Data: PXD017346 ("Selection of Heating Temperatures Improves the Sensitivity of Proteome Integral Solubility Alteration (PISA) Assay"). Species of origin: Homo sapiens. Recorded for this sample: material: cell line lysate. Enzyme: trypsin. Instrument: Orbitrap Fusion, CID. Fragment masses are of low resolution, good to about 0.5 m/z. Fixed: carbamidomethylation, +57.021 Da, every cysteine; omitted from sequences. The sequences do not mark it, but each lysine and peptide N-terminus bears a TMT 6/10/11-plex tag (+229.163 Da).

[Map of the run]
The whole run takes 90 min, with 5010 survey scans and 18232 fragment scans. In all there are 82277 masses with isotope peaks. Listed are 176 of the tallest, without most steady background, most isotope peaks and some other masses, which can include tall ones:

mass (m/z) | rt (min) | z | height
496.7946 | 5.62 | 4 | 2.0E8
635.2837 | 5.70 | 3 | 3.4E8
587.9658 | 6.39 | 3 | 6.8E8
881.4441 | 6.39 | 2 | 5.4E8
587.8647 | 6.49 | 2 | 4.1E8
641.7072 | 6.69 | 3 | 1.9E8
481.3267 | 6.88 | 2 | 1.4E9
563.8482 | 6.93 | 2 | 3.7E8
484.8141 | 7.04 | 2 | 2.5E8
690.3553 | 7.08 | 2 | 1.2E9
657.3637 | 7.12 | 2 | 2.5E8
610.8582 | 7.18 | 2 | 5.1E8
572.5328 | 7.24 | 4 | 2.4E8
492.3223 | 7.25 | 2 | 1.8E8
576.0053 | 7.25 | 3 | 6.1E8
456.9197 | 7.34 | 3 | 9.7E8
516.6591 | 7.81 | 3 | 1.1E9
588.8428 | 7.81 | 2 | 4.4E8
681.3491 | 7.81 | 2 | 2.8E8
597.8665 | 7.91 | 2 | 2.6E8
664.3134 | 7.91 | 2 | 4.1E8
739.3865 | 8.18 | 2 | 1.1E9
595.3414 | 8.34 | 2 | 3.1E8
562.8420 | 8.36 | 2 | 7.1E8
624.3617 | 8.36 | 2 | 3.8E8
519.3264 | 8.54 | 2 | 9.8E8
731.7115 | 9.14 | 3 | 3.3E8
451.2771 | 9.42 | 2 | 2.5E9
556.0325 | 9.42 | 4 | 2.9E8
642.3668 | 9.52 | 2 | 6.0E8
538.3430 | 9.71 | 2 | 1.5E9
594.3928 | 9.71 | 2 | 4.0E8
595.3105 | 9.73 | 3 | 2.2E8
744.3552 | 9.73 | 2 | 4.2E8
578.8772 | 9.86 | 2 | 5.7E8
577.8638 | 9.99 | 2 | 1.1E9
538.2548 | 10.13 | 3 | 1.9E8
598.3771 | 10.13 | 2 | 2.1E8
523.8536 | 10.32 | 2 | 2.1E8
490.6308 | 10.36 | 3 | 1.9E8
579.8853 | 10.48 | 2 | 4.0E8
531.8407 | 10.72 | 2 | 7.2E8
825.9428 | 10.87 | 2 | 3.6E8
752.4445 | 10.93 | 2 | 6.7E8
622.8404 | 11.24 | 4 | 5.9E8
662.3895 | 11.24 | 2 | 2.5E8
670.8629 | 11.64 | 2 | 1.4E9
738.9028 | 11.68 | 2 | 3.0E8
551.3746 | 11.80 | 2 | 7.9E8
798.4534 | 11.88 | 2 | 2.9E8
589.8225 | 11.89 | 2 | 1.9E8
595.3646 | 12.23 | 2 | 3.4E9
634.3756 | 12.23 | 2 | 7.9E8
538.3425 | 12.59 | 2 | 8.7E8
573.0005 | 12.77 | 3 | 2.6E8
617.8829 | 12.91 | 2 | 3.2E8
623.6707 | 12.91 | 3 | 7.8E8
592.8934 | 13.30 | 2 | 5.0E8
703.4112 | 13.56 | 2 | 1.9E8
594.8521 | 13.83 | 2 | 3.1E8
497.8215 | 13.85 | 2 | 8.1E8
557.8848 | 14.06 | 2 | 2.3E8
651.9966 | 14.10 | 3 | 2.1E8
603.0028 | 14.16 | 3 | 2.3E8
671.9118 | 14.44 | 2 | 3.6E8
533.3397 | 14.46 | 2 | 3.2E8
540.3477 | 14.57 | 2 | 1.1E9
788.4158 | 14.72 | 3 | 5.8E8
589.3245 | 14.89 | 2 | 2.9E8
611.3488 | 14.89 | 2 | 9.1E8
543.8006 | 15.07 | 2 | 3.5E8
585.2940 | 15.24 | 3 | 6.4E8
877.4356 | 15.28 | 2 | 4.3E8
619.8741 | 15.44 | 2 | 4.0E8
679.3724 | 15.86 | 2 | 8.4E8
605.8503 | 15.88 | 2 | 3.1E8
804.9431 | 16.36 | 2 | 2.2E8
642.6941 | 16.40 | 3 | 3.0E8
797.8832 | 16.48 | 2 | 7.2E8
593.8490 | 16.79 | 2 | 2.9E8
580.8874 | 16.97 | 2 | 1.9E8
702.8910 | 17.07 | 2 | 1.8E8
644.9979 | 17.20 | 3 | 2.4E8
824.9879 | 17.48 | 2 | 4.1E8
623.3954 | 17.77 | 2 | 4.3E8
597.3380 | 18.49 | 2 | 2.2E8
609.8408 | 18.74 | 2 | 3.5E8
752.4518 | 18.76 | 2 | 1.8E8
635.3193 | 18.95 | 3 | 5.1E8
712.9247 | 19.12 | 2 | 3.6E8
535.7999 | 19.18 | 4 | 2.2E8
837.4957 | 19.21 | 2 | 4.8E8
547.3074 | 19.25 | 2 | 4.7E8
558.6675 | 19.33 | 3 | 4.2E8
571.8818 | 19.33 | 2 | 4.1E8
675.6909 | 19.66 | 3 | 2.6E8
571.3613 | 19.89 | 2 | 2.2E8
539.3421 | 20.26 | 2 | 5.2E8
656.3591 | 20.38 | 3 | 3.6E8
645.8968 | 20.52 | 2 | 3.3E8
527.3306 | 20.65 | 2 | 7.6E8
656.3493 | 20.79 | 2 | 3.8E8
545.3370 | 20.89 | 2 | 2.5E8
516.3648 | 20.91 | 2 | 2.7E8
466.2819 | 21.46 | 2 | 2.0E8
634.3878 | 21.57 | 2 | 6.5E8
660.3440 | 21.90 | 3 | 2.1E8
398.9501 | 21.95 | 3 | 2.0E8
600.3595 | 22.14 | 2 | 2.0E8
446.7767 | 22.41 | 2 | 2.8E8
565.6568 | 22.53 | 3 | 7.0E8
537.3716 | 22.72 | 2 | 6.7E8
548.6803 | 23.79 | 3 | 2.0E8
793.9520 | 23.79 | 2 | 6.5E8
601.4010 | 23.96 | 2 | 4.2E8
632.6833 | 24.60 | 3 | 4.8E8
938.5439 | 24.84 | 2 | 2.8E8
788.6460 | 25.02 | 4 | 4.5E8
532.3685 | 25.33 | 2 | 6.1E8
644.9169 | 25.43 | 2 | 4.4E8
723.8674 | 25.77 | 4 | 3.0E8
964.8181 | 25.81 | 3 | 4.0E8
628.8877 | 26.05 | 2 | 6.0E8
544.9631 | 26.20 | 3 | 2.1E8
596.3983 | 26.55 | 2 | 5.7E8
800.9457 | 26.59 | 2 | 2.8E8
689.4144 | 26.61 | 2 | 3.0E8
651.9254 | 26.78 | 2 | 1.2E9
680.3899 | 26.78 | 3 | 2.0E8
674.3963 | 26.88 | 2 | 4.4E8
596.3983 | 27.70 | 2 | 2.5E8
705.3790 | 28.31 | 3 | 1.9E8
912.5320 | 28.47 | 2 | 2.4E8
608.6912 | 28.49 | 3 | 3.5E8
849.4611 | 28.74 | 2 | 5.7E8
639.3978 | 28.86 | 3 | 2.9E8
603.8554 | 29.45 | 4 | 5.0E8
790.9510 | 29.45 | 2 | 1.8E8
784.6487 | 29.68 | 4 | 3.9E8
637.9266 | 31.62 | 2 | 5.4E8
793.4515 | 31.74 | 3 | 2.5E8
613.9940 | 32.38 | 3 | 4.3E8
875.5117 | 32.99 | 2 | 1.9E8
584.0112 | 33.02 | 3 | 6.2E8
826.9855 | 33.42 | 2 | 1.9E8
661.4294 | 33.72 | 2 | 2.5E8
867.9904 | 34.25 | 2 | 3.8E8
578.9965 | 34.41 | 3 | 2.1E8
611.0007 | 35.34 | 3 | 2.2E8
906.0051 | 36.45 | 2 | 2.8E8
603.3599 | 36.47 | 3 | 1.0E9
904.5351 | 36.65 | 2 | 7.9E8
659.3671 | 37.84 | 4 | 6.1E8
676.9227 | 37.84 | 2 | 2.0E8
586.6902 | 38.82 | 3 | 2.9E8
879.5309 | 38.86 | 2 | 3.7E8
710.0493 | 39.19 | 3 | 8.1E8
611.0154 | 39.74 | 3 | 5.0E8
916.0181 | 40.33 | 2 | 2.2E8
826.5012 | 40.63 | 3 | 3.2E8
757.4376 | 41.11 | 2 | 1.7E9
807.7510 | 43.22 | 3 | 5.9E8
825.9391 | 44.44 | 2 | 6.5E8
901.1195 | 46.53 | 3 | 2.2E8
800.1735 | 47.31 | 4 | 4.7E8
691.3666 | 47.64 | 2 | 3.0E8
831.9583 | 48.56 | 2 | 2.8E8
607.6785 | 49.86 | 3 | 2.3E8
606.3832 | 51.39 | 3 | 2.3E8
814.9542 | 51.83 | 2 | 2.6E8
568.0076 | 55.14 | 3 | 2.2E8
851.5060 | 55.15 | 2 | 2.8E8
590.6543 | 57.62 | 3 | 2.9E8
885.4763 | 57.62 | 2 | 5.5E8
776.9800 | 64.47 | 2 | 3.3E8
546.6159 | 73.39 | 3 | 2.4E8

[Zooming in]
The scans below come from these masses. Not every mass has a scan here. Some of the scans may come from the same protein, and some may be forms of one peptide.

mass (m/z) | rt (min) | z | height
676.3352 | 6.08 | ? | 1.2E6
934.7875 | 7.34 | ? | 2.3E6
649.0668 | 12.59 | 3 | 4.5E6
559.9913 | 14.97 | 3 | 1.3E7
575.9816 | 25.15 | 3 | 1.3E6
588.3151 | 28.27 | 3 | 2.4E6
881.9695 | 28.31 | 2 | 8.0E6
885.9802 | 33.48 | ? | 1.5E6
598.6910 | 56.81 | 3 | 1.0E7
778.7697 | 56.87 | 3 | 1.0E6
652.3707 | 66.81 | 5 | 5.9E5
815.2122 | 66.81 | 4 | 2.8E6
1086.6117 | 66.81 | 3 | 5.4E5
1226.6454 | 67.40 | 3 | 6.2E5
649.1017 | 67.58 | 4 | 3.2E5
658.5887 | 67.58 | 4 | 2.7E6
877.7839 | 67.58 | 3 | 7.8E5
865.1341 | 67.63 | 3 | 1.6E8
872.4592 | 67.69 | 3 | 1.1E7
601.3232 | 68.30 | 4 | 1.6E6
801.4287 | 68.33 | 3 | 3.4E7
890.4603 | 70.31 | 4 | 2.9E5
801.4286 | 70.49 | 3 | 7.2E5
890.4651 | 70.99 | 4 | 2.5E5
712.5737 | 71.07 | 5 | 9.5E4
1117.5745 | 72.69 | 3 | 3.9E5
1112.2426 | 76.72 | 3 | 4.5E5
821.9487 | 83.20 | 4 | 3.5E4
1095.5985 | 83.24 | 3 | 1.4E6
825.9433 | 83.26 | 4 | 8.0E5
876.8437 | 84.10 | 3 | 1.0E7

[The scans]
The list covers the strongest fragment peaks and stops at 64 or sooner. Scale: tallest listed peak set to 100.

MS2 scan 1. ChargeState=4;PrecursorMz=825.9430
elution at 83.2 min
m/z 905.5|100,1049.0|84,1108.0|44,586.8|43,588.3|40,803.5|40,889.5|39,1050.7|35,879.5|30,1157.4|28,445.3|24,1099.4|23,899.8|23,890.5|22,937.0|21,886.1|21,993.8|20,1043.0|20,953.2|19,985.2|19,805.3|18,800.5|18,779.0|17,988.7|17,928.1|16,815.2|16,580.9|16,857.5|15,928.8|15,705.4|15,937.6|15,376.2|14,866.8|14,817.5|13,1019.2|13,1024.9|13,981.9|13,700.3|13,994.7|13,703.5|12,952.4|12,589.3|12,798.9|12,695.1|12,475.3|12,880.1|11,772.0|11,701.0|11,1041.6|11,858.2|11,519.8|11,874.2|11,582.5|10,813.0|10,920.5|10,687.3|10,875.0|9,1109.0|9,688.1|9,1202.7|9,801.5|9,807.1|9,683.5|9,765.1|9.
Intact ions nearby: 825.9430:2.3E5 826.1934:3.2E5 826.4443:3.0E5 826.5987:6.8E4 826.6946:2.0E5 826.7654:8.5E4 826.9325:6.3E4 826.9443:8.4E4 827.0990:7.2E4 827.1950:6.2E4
Shortlist: not identified

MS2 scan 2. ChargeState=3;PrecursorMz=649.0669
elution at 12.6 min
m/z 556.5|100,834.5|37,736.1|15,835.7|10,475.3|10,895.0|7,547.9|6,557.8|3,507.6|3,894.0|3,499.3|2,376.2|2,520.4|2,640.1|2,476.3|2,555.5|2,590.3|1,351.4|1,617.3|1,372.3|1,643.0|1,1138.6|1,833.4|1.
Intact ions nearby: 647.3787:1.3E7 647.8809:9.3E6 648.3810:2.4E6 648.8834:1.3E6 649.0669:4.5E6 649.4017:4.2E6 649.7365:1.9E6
Shortlist:
1) KRPVGDPFDVK | 99%
Fragment assignments:
- b6++, 556.5
- y5+, 834.5
- b9++, 736.1
- y5+ isotope, 835.7
- y2+ or y6++, 475.3
- b5++, 499.3

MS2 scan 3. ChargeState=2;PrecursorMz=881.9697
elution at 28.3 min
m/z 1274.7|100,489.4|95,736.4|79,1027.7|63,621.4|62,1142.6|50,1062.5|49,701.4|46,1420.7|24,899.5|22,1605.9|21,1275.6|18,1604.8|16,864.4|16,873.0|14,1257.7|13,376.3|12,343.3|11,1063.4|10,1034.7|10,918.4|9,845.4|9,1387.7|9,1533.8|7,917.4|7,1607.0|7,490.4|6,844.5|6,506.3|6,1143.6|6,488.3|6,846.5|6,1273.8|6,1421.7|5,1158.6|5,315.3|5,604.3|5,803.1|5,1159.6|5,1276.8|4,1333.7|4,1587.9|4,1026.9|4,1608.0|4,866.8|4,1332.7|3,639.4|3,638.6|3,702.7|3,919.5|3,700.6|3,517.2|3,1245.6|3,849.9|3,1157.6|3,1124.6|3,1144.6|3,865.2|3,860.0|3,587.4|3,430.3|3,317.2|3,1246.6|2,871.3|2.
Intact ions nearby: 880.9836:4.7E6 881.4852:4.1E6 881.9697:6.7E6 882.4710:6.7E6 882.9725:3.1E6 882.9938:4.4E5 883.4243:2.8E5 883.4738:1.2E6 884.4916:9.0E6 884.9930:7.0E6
Shortlist:
1) IYDDYYPDLK | 99%
Fragment assignments:
- b8+, 1274.7
- y2+, 489.4
- b4+, 736.4
- y6+, 1027.7
- b3+, 621.4
- y7+, 1142.6
- b6+, 1062.5
- y4+, 701.4
- y9+, 1420.7
- b5+, 899.5
- b8+ isotope, 1275.6
- y5+, 864.4
- precursor-H2O++, 873.0
- y8+, 1257.7
- y1+, 376.3
- b1+, 343.3
- b6+ isotope, 1063.4
- b9+, 1387.7
- y2+ isotope, 490.4
- b2+, 506.3
- y7+ isotope, 1143.6
- b2-H2O+, 488.3
- y9+ isotope, 1421.7
- a1+, 315.3
- b7+, 1159.6
- y7-H2O+, 1124.6
- y5+ isotope, 865.2
- y3-NH3+, 587.4

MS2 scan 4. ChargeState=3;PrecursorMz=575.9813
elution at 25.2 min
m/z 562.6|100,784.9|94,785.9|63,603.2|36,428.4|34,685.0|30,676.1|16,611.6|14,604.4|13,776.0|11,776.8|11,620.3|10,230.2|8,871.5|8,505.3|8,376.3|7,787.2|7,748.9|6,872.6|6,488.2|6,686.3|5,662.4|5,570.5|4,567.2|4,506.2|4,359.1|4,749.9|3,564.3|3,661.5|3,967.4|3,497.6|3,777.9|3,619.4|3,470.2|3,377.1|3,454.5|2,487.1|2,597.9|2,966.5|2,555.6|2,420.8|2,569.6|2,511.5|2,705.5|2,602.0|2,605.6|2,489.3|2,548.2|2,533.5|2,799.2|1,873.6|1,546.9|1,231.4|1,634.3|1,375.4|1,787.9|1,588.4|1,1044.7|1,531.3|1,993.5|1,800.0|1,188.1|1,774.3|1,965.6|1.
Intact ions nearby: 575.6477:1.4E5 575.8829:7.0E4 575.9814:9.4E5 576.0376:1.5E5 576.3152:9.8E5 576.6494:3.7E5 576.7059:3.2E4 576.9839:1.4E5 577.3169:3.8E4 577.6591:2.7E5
Shortlist: no reliable match

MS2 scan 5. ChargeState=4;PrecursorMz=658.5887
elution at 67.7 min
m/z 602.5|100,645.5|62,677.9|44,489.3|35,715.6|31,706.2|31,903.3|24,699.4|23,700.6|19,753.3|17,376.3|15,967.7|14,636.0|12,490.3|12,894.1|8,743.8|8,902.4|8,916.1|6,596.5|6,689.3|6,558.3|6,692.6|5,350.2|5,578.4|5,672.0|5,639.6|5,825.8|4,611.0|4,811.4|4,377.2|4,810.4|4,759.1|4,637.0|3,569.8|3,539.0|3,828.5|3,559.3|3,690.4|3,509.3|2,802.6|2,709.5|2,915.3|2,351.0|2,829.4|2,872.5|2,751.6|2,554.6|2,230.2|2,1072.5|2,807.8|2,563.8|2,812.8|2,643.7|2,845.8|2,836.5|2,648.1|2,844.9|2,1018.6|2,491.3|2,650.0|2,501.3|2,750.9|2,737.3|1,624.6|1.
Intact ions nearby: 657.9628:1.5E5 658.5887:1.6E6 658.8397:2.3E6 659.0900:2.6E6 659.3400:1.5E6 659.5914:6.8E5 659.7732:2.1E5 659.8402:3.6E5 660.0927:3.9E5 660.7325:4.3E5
Shortlist:
1) NVDMLSELVQEYDEPILK plus a calcium ion in place of two protons (+37.947 Da), site not determined | 90%
Fragment assignments:
- y3+, 602.5
- y2+, 489.3
- y4+, 699.4
- y1+, 376.3
- y2+ isotope, 490.3
- b13++, 902.4
- b4+, 689.3
- b3+, 558.3
- y4++, 350.2
- y1+ isotope, 377.2
- y5-H2O+, 810.4
- y5+, 828.5
- b3+ isotope, 559.3
- b4+ isotope, 690.4

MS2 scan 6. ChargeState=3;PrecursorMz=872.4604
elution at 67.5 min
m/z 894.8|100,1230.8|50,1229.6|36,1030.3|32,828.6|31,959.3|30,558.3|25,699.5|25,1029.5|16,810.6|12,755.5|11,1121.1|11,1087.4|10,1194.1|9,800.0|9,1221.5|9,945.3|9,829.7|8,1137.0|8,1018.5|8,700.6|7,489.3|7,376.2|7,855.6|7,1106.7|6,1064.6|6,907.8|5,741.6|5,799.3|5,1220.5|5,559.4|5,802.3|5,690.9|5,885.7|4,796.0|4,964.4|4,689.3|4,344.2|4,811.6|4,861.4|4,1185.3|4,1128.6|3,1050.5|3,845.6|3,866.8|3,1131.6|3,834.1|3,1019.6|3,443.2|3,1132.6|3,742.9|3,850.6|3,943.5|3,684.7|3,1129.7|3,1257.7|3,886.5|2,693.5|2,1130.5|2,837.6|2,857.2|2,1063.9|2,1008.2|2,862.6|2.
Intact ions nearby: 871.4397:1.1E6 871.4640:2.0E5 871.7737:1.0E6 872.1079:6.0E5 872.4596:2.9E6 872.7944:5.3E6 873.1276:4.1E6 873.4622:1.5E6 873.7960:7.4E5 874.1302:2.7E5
Shortlist: unknown

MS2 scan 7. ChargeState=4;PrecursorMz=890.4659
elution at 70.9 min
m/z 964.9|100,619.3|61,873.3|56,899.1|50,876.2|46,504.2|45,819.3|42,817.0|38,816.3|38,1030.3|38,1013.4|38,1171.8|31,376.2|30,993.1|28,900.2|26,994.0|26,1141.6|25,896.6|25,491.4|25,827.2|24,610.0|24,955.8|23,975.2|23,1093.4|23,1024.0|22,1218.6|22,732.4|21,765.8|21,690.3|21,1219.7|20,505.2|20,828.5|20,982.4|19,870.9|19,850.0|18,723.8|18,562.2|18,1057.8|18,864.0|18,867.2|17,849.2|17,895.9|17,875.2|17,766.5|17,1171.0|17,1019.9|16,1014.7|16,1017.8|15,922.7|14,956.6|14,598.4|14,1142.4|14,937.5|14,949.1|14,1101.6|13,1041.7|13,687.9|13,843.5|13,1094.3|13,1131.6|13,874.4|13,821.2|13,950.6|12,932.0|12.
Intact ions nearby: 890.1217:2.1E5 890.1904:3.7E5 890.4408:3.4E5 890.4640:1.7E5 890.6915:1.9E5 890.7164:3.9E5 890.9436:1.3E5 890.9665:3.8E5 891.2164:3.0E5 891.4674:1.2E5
Shortlist:
1) QLLQMCQSPGGAGGTVLGEAPDVLSMLGADK | 99%
Fragment assignments:
- b17++, 964.9
- y4+, 619.3
- y15++, 873.3
- b16-H2O++, 899.1
- y14++, 816.3
- y19++, 1030.3
- y1+, 376.2
- b21++, 1141.6
- y2+, 491.4
- b8+, 1218.6
- y5+, 732.4
- b8+ isotope, 1219.7
- y3+, 562.2
- b19++, 1057.8
- y23++, 1171.0
- y16++, 922.7
- y11++, 687.9
- b5+, 843.5
- b7+, 1131.6
- y7+, 950.6

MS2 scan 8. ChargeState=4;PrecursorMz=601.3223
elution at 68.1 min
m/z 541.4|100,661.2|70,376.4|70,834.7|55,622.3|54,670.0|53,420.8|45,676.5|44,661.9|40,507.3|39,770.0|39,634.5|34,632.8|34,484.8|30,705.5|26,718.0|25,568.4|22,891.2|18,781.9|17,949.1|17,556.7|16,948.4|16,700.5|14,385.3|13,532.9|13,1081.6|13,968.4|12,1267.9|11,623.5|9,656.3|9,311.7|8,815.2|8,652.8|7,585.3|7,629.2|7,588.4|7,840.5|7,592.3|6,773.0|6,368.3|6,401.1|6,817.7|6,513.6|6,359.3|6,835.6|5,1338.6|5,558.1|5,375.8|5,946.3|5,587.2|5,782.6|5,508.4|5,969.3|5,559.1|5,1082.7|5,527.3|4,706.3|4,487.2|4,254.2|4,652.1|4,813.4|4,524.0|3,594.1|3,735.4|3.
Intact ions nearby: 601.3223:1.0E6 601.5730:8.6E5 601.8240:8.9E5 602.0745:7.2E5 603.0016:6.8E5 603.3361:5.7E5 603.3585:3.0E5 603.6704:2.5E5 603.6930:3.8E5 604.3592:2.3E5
Shortlist:
1) PAEELAQLWAAEELDMK | 99%
Fragment assignments:
- b8++, 541.4
- y9++ or b10-H2O++, 661.2
- y1+, 376.4
- b13++, 834.7
- y3+, 622.3
- b10++, 670.0
- b6++, 420.8
- y2+, 507.3
- b12++, 770.0
- b9++, 634.5
- b7++, 484.8
- b11++, 705.5
- y10++, 718.0
- y8++, 568.4
- b14++, 891.2
- y11++, 781.9
- b15++, 948.4
- b5++, 385.3
- b8+, 1081.6
- b7+, 968.4
- b9+, 1267.9
- y3+ isotope, 623.5
- b4+, 656.3
- y3++, 311.7
- b6+, 840.5
- y11-H2O++, 773.0
- y4++, 368.3
- y12++, 817.7
- b10+, 1338.6
- y2+ isotope, 508.4
- b7+ isotope, 969.3
- b8+ isotope, 1082.7
- b3+, 527.3
- y2++, 254.2
- y4+, 735.4

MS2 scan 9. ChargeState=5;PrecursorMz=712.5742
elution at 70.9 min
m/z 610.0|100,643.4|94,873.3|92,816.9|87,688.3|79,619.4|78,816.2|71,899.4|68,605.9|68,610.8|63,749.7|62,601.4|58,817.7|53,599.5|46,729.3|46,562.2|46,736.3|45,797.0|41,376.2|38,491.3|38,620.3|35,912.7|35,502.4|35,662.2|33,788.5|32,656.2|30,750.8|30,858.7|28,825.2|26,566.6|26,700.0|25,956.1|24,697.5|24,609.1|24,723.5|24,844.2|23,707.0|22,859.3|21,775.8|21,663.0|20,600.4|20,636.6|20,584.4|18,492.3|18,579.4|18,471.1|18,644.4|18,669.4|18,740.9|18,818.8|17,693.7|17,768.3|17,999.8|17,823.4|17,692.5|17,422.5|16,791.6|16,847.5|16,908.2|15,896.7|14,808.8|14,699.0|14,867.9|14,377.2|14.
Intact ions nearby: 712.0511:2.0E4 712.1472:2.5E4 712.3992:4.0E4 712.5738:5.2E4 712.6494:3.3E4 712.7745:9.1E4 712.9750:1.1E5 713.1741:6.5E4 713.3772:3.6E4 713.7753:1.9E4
Same neutral mass as scan 7, in a different charge state and at about the same time. Recurring here: that scan's y1+, y2+, y3+, y4+ and y15++.
Shortlist:
1) QLLQMCQSPGGAGGTVLGEAPDVLSMLGADK | 90%
Fragment assignments:
- y15++, 873.3
- y4+, 619.4
- y3+, 562.2
- y1+, 376.2
- y2+, 491.3
- y4+ isotope, 620.3
- b15++, 858.7
- y12++, 723.5
- b3+, 584.4
- b2+, 471.1
- b16++, 908.2
- y1+ isotope, 377.2

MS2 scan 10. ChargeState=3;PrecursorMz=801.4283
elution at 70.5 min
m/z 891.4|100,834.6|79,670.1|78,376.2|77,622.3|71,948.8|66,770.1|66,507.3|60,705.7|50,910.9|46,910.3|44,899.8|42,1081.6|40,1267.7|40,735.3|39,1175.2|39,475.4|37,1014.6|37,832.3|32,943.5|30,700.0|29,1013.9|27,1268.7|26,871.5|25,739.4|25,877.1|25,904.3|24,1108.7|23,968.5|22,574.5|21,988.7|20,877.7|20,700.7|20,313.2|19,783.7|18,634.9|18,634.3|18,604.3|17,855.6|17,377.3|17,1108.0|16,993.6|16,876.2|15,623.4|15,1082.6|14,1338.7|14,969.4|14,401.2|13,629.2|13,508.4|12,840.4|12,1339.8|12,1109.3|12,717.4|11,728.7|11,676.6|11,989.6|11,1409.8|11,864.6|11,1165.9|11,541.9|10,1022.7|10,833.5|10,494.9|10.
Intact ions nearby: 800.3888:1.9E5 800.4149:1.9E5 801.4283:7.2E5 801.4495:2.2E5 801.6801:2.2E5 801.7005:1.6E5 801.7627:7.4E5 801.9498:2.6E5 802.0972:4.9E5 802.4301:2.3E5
The same neutral mass as scan 8, in a different charge state, but 2 min later. Shared peaks include that scan's b12++, b13++, b14++, b15++, y1+, y2+, y3+ and y4+.
Shortlist:
1) PAEELAQLWAAEELDMK | 99%
Fragment assignments:
- b14++, 891.4
- b13++, 834.6
- b10++, 670.1
- y1+, 376.2
- y3+, 622.3
- b15++, 948.8
- b12++, 770.1
- y2+, 507.3
- b11++, 705.7
- b8+, 1081.6
- b9+, 1267.7
- y4+, 735.3
- b16++, 1013.9
- b9+ isotope, 1268.7
- b7+, 968.5
- b9++, 634.3
- y3-H2O+, 604.3
- y1+ isotope, 377.3
- y6+, 993.6
- y3+ isotope, 623.4
- b8+ isotope, 1082.6
- b10+, 1338.7
- b7+ isotope, 969.4
- y2+ isotope, 508.4
- b6+, 840.4
- b10+ isotope, 1339.8
- y4-H2O+, 717.4
- b11+, 1409.8
- y5+, 864.6

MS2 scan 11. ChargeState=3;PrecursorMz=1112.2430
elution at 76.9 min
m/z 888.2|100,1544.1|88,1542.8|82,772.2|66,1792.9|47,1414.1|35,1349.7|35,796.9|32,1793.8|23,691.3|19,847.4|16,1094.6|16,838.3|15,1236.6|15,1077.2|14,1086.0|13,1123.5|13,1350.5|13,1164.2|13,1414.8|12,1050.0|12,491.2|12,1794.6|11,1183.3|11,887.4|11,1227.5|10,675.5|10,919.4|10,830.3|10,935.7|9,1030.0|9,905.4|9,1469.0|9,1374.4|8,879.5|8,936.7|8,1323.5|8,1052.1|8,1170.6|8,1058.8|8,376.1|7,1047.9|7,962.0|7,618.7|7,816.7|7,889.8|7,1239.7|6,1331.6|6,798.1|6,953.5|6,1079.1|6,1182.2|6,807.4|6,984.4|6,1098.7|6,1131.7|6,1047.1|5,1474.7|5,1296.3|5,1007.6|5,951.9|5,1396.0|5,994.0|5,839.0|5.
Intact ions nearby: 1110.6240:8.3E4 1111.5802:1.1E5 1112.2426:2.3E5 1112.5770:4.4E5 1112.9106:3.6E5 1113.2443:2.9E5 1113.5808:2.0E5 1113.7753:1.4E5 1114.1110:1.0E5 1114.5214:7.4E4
Shortlist:
1) DSGGETESMLLNETVPQWVIDITVDK | 90%
Fragment assignments:
- b15-H2O++, 888.2
- y11+, 1542.8
- y11++, 772.2
- b15+, 1792.9
- b24-H2O++, 1414.1
- b11+, 1349.7
- b13++, 796.9
- b15+ isotope, 1793.8
- y4+, 691.3
- b14++, 847.4
- b14-H2O++, 838.3
- b10+, 1236.6
- b9+, 1123.5
- b11+ isotope, 1350.5
- y23-H2O++, 1414.8
- y16++, 1050.0
- y2+, 491.2
- b7-H2O+, 887.4
- b11++ or b5+, 675.5
- y6+, 919.4
- b7+, 905.4
- y1+, 376.1
- b11-H2O+, 1331.6
- y8+, 1131.7

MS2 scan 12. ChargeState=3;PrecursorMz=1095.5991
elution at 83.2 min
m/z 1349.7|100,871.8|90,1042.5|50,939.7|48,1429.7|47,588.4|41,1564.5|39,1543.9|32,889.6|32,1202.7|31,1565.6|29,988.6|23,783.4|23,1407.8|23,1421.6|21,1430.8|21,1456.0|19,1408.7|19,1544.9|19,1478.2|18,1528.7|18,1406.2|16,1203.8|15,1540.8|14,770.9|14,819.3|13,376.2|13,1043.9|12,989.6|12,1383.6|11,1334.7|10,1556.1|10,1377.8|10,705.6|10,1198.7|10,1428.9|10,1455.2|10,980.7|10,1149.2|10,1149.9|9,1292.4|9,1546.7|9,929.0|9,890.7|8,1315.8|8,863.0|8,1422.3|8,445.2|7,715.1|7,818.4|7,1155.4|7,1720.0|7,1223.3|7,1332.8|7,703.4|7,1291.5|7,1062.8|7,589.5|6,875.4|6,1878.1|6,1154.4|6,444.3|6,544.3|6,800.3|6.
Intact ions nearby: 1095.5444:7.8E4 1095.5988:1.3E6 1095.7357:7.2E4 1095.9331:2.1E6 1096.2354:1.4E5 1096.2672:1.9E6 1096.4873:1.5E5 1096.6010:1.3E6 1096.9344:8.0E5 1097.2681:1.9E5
Shortlist:
1) TISSSLAVVDLIDAIQPGCINYDLVK + a sodium ion in place of a proton (+21.982 Da) (site open) | 90%
Fragment assignments:
- b23++, 1349.7
- y13++, 871.8
- y16++, 1042.5
- y10+, 1429.7
- y3+, 588.4
- b13+, 1543.9
- b7+, 889.6
- b10+, 1202.7
- b8+, 988.6
- y24++, 1421.6
- y10+ isotope, 1430.8
- b13+ isotope, 1544.9
- y25++, 1478.2
- b24++, 1406.2
- b10+ isotope, 1203.8
- y11-NH3+, 1540.8
- y1+, 376.2
- b8+ isotope, 989.6
- y22++, 1334.7
- y23++, 1377.8
- y19++, 1198.7
- b12+, 1428.9
- b25++, 1455.2
- y18++, 1149.2
- y14++ or b16++, 929.0
- b7+ isotope, 890.7
- b11+, 1315.8
- b6+, 818.4
- y9+, 1332.8
- y3+ isotope, 589.5
- b2+, 444.3
- b9++, 544.3

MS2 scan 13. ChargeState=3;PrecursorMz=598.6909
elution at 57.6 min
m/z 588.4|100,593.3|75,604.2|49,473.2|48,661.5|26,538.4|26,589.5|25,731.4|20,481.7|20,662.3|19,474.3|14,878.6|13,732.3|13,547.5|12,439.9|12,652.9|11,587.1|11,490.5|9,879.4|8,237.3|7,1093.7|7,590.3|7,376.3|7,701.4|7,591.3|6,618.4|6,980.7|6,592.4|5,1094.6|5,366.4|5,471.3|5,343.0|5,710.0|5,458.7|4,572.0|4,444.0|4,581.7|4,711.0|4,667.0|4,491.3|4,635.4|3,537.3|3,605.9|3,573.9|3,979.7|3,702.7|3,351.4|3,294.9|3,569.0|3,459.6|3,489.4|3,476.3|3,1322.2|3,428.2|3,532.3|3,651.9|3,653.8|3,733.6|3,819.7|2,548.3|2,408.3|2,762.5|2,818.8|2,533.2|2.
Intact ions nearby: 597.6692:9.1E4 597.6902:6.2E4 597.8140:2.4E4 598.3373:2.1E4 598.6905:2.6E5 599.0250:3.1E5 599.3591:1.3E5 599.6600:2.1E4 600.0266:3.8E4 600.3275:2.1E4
Shortlist:
1) LQFIFTNIDPK | 99%
Fragment assignments:
- y3+, 588.4
- b8++, 604.2
- y2+, 473.2
- b9++, 661.5
- b7-H2O++, 538.4
- y3+ isotope, 589.5
- b4+, 731.4
- b6-H2O++ or b6-NH3++, 481.7
- y2+ isotope, 474.3
- b5+, 878.6
- b7++, 547.5
- b5++, 439.9
- b6++, 490.5
- y2++, 237.3
- b7+, 1093.7
- a3+, 590.3
- y1+, 376.3
- b3+, 618.4
- b7+ isotope, 1094.6
- b2+, 471.3
- b10++, 710.0
- y6++, 458.7
- b6+, 979.7
- y7++, 532.3
- y5++, 408.3

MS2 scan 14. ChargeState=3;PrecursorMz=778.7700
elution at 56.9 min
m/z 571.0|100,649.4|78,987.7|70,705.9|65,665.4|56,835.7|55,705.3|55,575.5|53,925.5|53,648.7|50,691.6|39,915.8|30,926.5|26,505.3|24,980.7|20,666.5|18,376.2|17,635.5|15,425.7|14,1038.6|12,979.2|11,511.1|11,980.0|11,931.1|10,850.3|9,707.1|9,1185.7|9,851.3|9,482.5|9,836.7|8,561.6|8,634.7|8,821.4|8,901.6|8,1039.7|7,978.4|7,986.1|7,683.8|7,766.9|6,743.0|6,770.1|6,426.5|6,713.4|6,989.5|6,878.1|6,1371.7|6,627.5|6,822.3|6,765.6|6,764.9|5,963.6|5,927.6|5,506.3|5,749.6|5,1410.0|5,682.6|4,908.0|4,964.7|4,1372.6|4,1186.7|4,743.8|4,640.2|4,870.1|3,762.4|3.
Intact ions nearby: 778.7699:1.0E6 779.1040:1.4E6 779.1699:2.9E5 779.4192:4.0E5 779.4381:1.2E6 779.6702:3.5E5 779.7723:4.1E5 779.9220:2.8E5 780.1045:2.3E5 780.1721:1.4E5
Shortlist:
1) LLQEHLGEFIFLCEK | 99%
Fragment assignments:
- y3+, 665.4
- b12++, 835.7
- b10++, 705.3
- b8++, 575.5
- y5+, 925.5
- b9++, 648.7
- b13++, 915.8
- y5+ isotope, 926.5
- y2+, 505.3
- y3+ isotope, 666.5
- y1+, 376.2
- b5++, 425.7
- y6+, 1038.6
- b7++, 511.1
- y13-H2O++, 931.1
- y7+, 1185.7
- b6++, 482.5
- y6+ isotope, 1039.7
- y10++, 743.0
- b11-H2O++, 770.1
- b4+, 713.4
- y9+, 1371.7
- b6+, 963.6
- y2+ isotope, 506.3
- y9+ isotope, 1372.6
- y7+ isotope, 1186.7

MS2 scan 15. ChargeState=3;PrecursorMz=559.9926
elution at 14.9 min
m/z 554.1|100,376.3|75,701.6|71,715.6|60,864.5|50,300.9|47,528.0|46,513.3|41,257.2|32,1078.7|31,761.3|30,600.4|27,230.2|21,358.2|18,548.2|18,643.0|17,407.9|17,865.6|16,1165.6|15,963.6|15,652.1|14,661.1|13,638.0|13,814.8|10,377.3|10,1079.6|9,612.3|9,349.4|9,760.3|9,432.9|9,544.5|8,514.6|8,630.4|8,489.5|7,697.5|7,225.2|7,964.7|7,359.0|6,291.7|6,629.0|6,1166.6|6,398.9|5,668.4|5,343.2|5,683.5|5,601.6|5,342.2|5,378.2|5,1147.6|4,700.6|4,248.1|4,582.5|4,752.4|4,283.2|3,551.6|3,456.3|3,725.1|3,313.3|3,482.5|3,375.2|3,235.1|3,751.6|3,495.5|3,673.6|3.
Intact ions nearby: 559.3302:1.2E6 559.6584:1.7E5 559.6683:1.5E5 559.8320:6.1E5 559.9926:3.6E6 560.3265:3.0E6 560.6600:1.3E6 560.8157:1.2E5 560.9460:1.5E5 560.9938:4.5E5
Shortlist:
1) LLSSAYVDSHK | 99%
Fragment assignments:
- precursor-H2O+++, 554.1
- y1+, 376.3
- y4+, 715.6
- b6+, 864.5
- y3++, 300.9
- y2+, 513.3
- y2++, 257.2
- b8+, 1078.7
- y3+, 600.4
- y4++ or y1-H2O+, 358.2
- b10-H2O++, 643.0
- y5++, 407.9
- b6+ isotope, 865.6
- b9+, 1165.6
- b7+, 963.6
- b10++, 652.1
- y1+ isotope, 377.3
- b8+ isotope, 1079.6
- y9++, 612.3
- b6++, 432.9
- b4+, 630.4
- y6++, 489.5
- y4-H2O+, 697.5
- b7+ isotope, 964.7
- b9+ isotope, 1166.6
- y5-H2O++, 398.9
- y10++, 668.4
- b1+, 343.2
- b5-H2O+, 683.5
- y3+ isotope, 601.6
- b5-H2O++, 342.2
- b9-H2O+, 1147.6
- b2+, 456.3
- b7++, 482.5

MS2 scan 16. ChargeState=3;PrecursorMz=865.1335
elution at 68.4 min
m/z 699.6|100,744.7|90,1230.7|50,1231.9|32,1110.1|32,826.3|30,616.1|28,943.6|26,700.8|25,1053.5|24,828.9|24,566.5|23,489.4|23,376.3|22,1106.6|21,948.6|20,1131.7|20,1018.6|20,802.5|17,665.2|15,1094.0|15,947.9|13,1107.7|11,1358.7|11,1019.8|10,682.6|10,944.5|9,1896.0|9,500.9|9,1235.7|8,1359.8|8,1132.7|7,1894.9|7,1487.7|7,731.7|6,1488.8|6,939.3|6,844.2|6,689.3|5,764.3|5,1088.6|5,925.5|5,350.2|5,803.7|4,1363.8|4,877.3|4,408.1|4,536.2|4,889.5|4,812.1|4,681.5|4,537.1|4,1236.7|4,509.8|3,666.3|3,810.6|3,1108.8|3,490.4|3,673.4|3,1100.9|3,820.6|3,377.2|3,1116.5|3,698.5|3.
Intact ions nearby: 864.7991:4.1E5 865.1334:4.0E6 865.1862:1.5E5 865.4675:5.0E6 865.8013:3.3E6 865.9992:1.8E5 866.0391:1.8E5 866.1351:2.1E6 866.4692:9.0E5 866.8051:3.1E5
Compared with scan 5, the neutral mass is about 37.95 Da lighter. Shared peaks include scan 5's b4+, y1+, y2+, y4+ and y4++.
Shortlist:
1) NVDMLSELVQEYDEPILK | 99%
Fragment assignments:
- y4+, 699.6
- b11++, 744.7
- b9+, 1230.7
- b9+ isotope, 1231.9
- b12++, 826.3
- b9++, 616.1
- y6+, 943.6
- b16++, 1053.5
- b8++, 566.5
- y2+, 489.4
- y1+, 376.3
- y7+, 1106.6
- b8+, 1131.7
- b7+ or y15++, 1018.6
- b5+, 802.5
- b14++, 947.9
- y7+ isotope, 1107.7
- b10+, 1358.7
- y9++, 682.6
- y6+ isotope, 944.5
- b14+ isotope, 1896.0
- y8+, 1235.7
- b10+ isotope, 1359.8
- b8+ isotope, 1132.7
- b14+, 1894.9
- b11+, 1487.7
- b11+ isotope, 1488.8
- y12-H2O++, 844.2
- b4+, 689.3
- y7-H2O+, 1088.6
- y4++, 350.2
- b5+ isotope, 803.7
- y9+, 1363.8
- b6+, 889.5
- y4-H2O+, 681.5
- y8+ isotope, 1236.7
- b7++, 509.8
- y5-H2O+, 810.6
- y2+ isotope, 490.4
- y9-H2O++, 673.4
- y1+ isotope, 377.2

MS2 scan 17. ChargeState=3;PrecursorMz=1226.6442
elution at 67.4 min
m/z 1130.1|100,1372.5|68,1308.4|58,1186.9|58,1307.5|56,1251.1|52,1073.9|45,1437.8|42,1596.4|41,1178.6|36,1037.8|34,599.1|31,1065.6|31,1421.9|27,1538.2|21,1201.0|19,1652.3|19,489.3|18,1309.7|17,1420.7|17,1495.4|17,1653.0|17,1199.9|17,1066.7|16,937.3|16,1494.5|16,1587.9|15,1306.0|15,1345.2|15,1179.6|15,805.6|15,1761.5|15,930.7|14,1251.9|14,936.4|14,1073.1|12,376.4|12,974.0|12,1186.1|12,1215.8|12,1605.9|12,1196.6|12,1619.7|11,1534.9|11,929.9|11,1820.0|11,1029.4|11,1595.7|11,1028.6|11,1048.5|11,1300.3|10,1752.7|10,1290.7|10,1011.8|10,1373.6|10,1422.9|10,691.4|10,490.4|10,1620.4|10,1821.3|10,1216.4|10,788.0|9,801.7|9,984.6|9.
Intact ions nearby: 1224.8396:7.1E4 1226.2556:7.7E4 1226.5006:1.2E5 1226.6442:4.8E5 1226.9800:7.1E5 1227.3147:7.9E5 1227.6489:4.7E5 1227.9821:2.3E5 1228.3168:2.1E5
Shortlist:
1) PNGEKPDEFESGISQALLELEMNSDLK | 99%
Fragment assignments:
- y9+ or b20++, 1307.5
- b19++, 1251.1
- y8+, 1178.6
- b15++, 1037.8
- b7++, 599.1
- y7+, 1065.6
- b24++, 1538.2
- b26++, 1652.3
- y2+, 489.3
- y10+, 1420.7
- y7+ isotope, 1066.7
- b23++, 1494.5
- y12-NH3+, 1587.9
- y6+, 936.4
- b16++, 1073.1
- b18++, 1186.1
- b7+, 1196.6
- y25++, 1619.7
- b13++, 929.9
- y14+, 1820.0
- b25++, 1595.7
- b15-H2O++, 1028.6
- y7-NH3+, 1048.5
- y4+, 691.4
- b10++, 801.7
- b5+, 984.6

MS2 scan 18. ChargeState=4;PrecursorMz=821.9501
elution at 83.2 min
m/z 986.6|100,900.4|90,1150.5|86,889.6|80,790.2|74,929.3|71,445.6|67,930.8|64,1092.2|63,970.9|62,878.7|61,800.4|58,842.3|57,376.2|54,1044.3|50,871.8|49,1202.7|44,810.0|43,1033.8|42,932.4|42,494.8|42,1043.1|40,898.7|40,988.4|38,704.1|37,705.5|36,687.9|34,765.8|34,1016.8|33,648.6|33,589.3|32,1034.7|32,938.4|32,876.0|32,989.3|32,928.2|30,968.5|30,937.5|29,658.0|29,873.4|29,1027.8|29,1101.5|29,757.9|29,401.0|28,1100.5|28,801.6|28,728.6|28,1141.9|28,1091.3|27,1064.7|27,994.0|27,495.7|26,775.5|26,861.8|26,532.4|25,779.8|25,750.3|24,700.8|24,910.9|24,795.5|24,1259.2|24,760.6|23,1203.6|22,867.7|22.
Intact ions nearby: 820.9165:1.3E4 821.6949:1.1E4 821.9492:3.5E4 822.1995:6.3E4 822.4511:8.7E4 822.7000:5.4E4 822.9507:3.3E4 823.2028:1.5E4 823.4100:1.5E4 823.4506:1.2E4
Shortlist:
1) TISSSLAVVDLIDAIQPGCINYDLVK with a sodium ion in place of a proton (+21.982 Da); the site is not settled | 40%
Fragment assignments:
- b7+, 889.6
- y14++, 929.3
- y1+, 376.2
- y13++, 871.8
- b10+, 1202.7
- b5+, 705.5
- b10+ isotope, 1203.6

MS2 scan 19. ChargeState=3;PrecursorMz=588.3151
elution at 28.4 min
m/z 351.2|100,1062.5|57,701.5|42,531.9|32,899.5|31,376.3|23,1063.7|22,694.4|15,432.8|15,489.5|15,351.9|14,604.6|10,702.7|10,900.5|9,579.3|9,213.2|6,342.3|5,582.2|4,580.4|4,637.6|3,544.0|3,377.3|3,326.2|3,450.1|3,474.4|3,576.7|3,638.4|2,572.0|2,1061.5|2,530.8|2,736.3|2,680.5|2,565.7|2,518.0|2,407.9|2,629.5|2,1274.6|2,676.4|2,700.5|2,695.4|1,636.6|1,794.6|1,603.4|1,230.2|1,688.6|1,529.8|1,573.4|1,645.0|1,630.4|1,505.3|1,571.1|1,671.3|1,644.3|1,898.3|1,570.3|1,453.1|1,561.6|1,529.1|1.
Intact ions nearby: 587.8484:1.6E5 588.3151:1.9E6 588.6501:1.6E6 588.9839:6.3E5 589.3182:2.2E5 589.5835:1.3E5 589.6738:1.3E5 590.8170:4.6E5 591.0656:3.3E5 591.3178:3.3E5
Same neutral mass as scan 3, at another charge and at about the same time. Recurring here: scan 3's b5+, b6+, b8+, y1+, y2+ and y4+.
Shortlist:
1) IYDDYYPDLK | 99%
Fragment assignments:
- y4++, 351.2
- b6+, 1062.5
- y4+, 701.5
- b6++, 531.9
- b5+, 899.5
- y1+, 376.3
- b6+ isotope, 1063.7
- b9++, 694.4
- y5++, 432.8
- y2+, 489.5
- y3+, 604.6
- b5+ isotope, 900.5
- y1+ isotope, 377.3
- y7++, 572.0
- b8+, 1274.6

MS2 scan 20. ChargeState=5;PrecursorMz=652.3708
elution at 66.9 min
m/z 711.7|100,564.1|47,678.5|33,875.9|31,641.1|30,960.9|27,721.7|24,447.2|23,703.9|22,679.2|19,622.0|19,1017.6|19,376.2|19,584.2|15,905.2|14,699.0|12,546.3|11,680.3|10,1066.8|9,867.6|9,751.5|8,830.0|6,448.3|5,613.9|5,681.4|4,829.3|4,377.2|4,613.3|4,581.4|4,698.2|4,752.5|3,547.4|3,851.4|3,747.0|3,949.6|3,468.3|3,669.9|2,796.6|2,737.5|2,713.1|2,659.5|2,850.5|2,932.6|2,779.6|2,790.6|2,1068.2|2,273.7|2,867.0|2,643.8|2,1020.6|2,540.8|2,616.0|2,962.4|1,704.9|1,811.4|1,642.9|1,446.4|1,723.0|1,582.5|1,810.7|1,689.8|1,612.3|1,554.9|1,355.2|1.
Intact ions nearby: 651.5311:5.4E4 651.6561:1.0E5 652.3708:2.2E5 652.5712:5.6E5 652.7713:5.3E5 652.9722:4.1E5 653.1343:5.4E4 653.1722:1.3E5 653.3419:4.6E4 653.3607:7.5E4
Shortlist:
1) AFSEADM[Oxidation]ERPLQELGLVPSAVLIVAK | 99%
Fragment assignments:
- y18+++, 711.7
- y9++ or b8++, 564.1
- b13++, 875.9
- b15++, 960.9
- y2+, 447.2
- y1+, 376.2
- y3+, 546.3
- y18++ or b17++, 1066.8
- y1+ isotope, 377.2
- y3+ isotope, 547.4
- y11++, 669.9
- y4+, 659.5
- b6+, 850.5

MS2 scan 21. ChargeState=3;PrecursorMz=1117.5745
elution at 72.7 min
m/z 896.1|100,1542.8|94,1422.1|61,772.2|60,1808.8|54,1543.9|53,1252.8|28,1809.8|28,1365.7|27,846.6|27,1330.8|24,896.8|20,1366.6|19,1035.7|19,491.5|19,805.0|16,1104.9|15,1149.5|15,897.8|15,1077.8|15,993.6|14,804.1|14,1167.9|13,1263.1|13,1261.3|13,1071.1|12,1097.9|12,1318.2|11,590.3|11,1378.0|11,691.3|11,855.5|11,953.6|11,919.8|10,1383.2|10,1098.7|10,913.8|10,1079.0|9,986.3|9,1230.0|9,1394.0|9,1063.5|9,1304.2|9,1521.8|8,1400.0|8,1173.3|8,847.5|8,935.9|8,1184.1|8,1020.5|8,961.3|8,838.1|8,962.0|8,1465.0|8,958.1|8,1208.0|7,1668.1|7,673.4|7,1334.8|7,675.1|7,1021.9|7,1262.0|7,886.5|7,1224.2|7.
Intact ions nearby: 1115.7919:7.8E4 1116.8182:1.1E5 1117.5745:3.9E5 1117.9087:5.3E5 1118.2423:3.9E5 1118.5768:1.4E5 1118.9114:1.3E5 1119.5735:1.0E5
Compared with scan 11, the neutral mass is about 15.99 Da heavier. Recurring here: that scan's y2+, y4+, y6+, y11+ and y11++. Moved by the same mass, divided by the ion's charge: that scan's b10+ to 1252.8, b11+ to 1365.7, b13++ to 805.0, b14++ to 855.5, b15+ to 1808.8.
Shortlist:
1) DSGGETESM[Oxidation]LLNETVPQWVIDITVDK | 90%
Fragment assignments:
- b15-H2O++, 896.1
- y11+, 1542.8
- b24-H2O++, 1422.1
- y11++, 772.2
- b15+, 1808.8
- y11+ isotope, 1543.9
- b10+, 1252.8
- b15+ isotope, 1809.8
- b11+, 1365.7
- b14-H2O++, 846.6
- b22++, 1330.8
- b11+ isotope, 1366.6
- y2+, 491.5
- b13++, 805.0
- y15++, 993.6
- y17-H2O++, 1097.9
- y3+, 590.3
- y4+, 691.3
- b14++, 855.5
- b16++, 953.6
- y6+, 919.8
- y4-H2O+, 673.4

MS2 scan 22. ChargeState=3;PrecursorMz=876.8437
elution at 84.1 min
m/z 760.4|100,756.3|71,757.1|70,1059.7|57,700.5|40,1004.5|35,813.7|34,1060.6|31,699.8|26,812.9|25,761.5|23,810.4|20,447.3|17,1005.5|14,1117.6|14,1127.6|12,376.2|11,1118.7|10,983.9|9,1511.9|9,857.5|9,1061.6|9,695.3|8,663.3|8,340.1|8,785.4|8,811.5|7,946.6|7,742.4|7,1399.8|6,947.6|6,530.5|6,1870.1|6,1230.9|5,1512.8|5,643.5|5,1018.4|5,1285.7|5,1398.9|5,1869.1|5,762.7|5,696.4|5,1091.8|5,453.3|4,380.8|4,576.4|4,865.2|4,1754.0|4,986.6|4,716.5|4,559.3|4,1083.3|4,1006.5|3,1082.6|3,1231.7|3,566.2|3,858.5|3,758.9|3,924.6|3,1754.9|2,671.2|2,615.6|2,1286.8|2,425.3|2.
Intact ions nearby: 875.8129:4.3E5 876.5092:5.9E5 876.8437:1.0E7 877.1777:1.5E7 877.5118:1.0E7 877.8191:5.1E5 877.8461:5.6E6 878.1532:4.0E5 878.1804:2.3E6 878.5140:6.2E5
Shortlist:
1) LLFITEIPELILEDPSEAK | 99%
Fragment assignments:
- y5+, 760.4
- b11++, 756.3
- b7+, 1059.7
- y7+, 1004.5
- b7+ isotope, 1060.6
- b10++, 699.8
- b12++, 812.9
- y5+ isotope, 761.5
- y2+, 447.3
- y7+ isotope, 1005.5
- y8+, 1117.6
- b18++, 1127.6
- y1+, 376.2
- y8+ isotope, 1118.7
- b15++, 983.9
- b11+, 1511.9
- y6-H2O+, 857.5
- y12++, 785.4
- b6+, 946.6
- y5-H2O+, 742.4
- b14+ isotope, 1870.1
- b11+ isotope, 1512.8
- b9++, 643.5
- b9+, 1285.7
- b10+, 1398.9
- b14+, 1869.1
- b17++, 1091.8
- y5++, 380.8
- y3+, 576.4
- b13+, 1754.0
- b4+, 716.5
- b17-H2O++, 1082.6
- y6-H2O+ isotope, 858.5
- b13+ isotope, 1754.9
- b9+ isotope, 1286.8

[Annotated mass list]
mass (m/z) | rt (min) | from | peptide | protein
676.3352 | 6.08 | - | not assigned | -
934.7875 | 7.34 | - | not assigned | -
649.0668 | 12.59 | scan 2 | KRPVGDPFDVK | ALDH1A3
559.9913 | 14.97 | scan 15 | LLSSAYVDSHK | MRPS27
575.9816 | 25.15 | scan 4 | not assigned | -
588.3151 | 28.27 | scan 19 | IYDDYYPDLK | CXADR
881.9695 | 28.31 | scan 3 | IYDDYYPDLK | CXADR
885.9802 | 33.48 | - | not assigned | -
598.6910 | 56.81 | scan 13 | LQFIFTNIDPK | SPC25
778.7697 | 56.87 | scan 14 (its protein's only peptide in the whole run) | LLQEHLGEFIFLCEK | ZC3H7A (rests on one peptide)
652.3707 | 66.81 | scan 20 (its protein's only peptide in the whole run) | AFSEADM[Oxidation]ERPLQELGLVPSAVLIVAK | UBXN1 (rests on one peptide)
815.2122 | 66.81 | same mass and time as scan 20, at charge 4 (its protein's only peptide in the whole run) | AFSEADM[Oxidation]ERPLQELGLVPSAVLIVAK | UBXN1 (rests on one peptide)
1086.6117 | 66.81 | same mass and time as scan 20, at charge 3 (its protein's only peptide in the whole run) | AFSEADM[Oxidation]ERPLQELGLVPSAVLIVAK | UBXN1 (rests on one peptide)
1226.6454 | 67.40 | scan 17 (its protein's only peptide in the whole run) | PNGEKPDEFESGISQALLELEMNSDLK | RPS7 (rests on one peptide)
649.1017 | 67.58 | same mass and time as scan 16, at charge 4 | NVDMLSELVQEYDEPILK | NAP1L4
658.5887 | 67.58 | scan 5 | NVDMLSELVQEYDEPILK with a calcium ion in place of two protons (+37.947 Da); the site is not settled | NAP1L4
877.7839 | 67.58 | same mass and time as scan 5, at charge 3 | NVDMLSELVQEYDEPILK and a calcium ion in place of two protons (+37.947 Da), position not fixed by the fragments | NAP1L4
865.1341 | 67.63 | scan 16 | NVDMLSELVQEYDEPILK | NAP1L4
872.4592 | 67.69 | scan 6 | not assigned | -
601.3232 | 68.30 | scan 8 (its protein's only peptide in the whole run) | PAEELAQLWAAEELDMK | RNPEP (rests on one peptide)
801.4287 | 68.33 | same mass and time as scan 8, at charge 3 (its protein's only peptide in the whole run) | PAEELAQLWAAEELDMK | RNPEP (rests on one peptide)
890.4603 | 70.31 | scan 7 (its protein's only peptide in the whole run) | QLLQMCQSPGGAGGTVLGEAPDVLSMLGADK | CDAN1 (rests on one peptide)
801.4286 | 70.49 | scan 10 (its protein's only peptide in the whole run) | PAEELAQLWAAEELDMK | RNPEP (rests on one peptide)
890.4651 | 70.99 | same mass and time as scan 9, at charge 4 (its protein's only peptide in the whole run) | QLLQMCQSPGGAGGTVLGEAPDVLSMLGADK | CDAN1 (rests on one peptide)
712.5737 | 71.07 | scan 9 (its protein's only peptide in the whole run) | QLLQMCQSPGGAGGTVLGEAPDVLSMLGADK | CDAN1 (rests on one peptide)
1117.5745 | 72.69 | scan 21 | DSGGETESM[Oxidation]LLNETVPQWVIDITVDK | WDR48
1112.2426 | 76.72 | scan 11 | DSGGETESMLLNETVPQWVIDITVDK | WDR48
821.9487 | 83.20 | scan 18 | TISSSLAVVDLIDAIQPGCINYDLVK + a sodium ion in place of a proton (+21.982 Da) (site open) (only a guess) | PLS3, if the peptide is right
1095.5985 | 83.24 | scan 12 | TISSSLAVVDLIDAIQPGCINYDLVK, carrying a sodium ion in place of a proton (+21.982 Da) at an undetermined site | PLS3
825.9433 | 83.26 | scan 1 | not assigned | -
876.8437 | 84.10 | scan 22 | LLFITEIPELILEDPSEAK | SMG7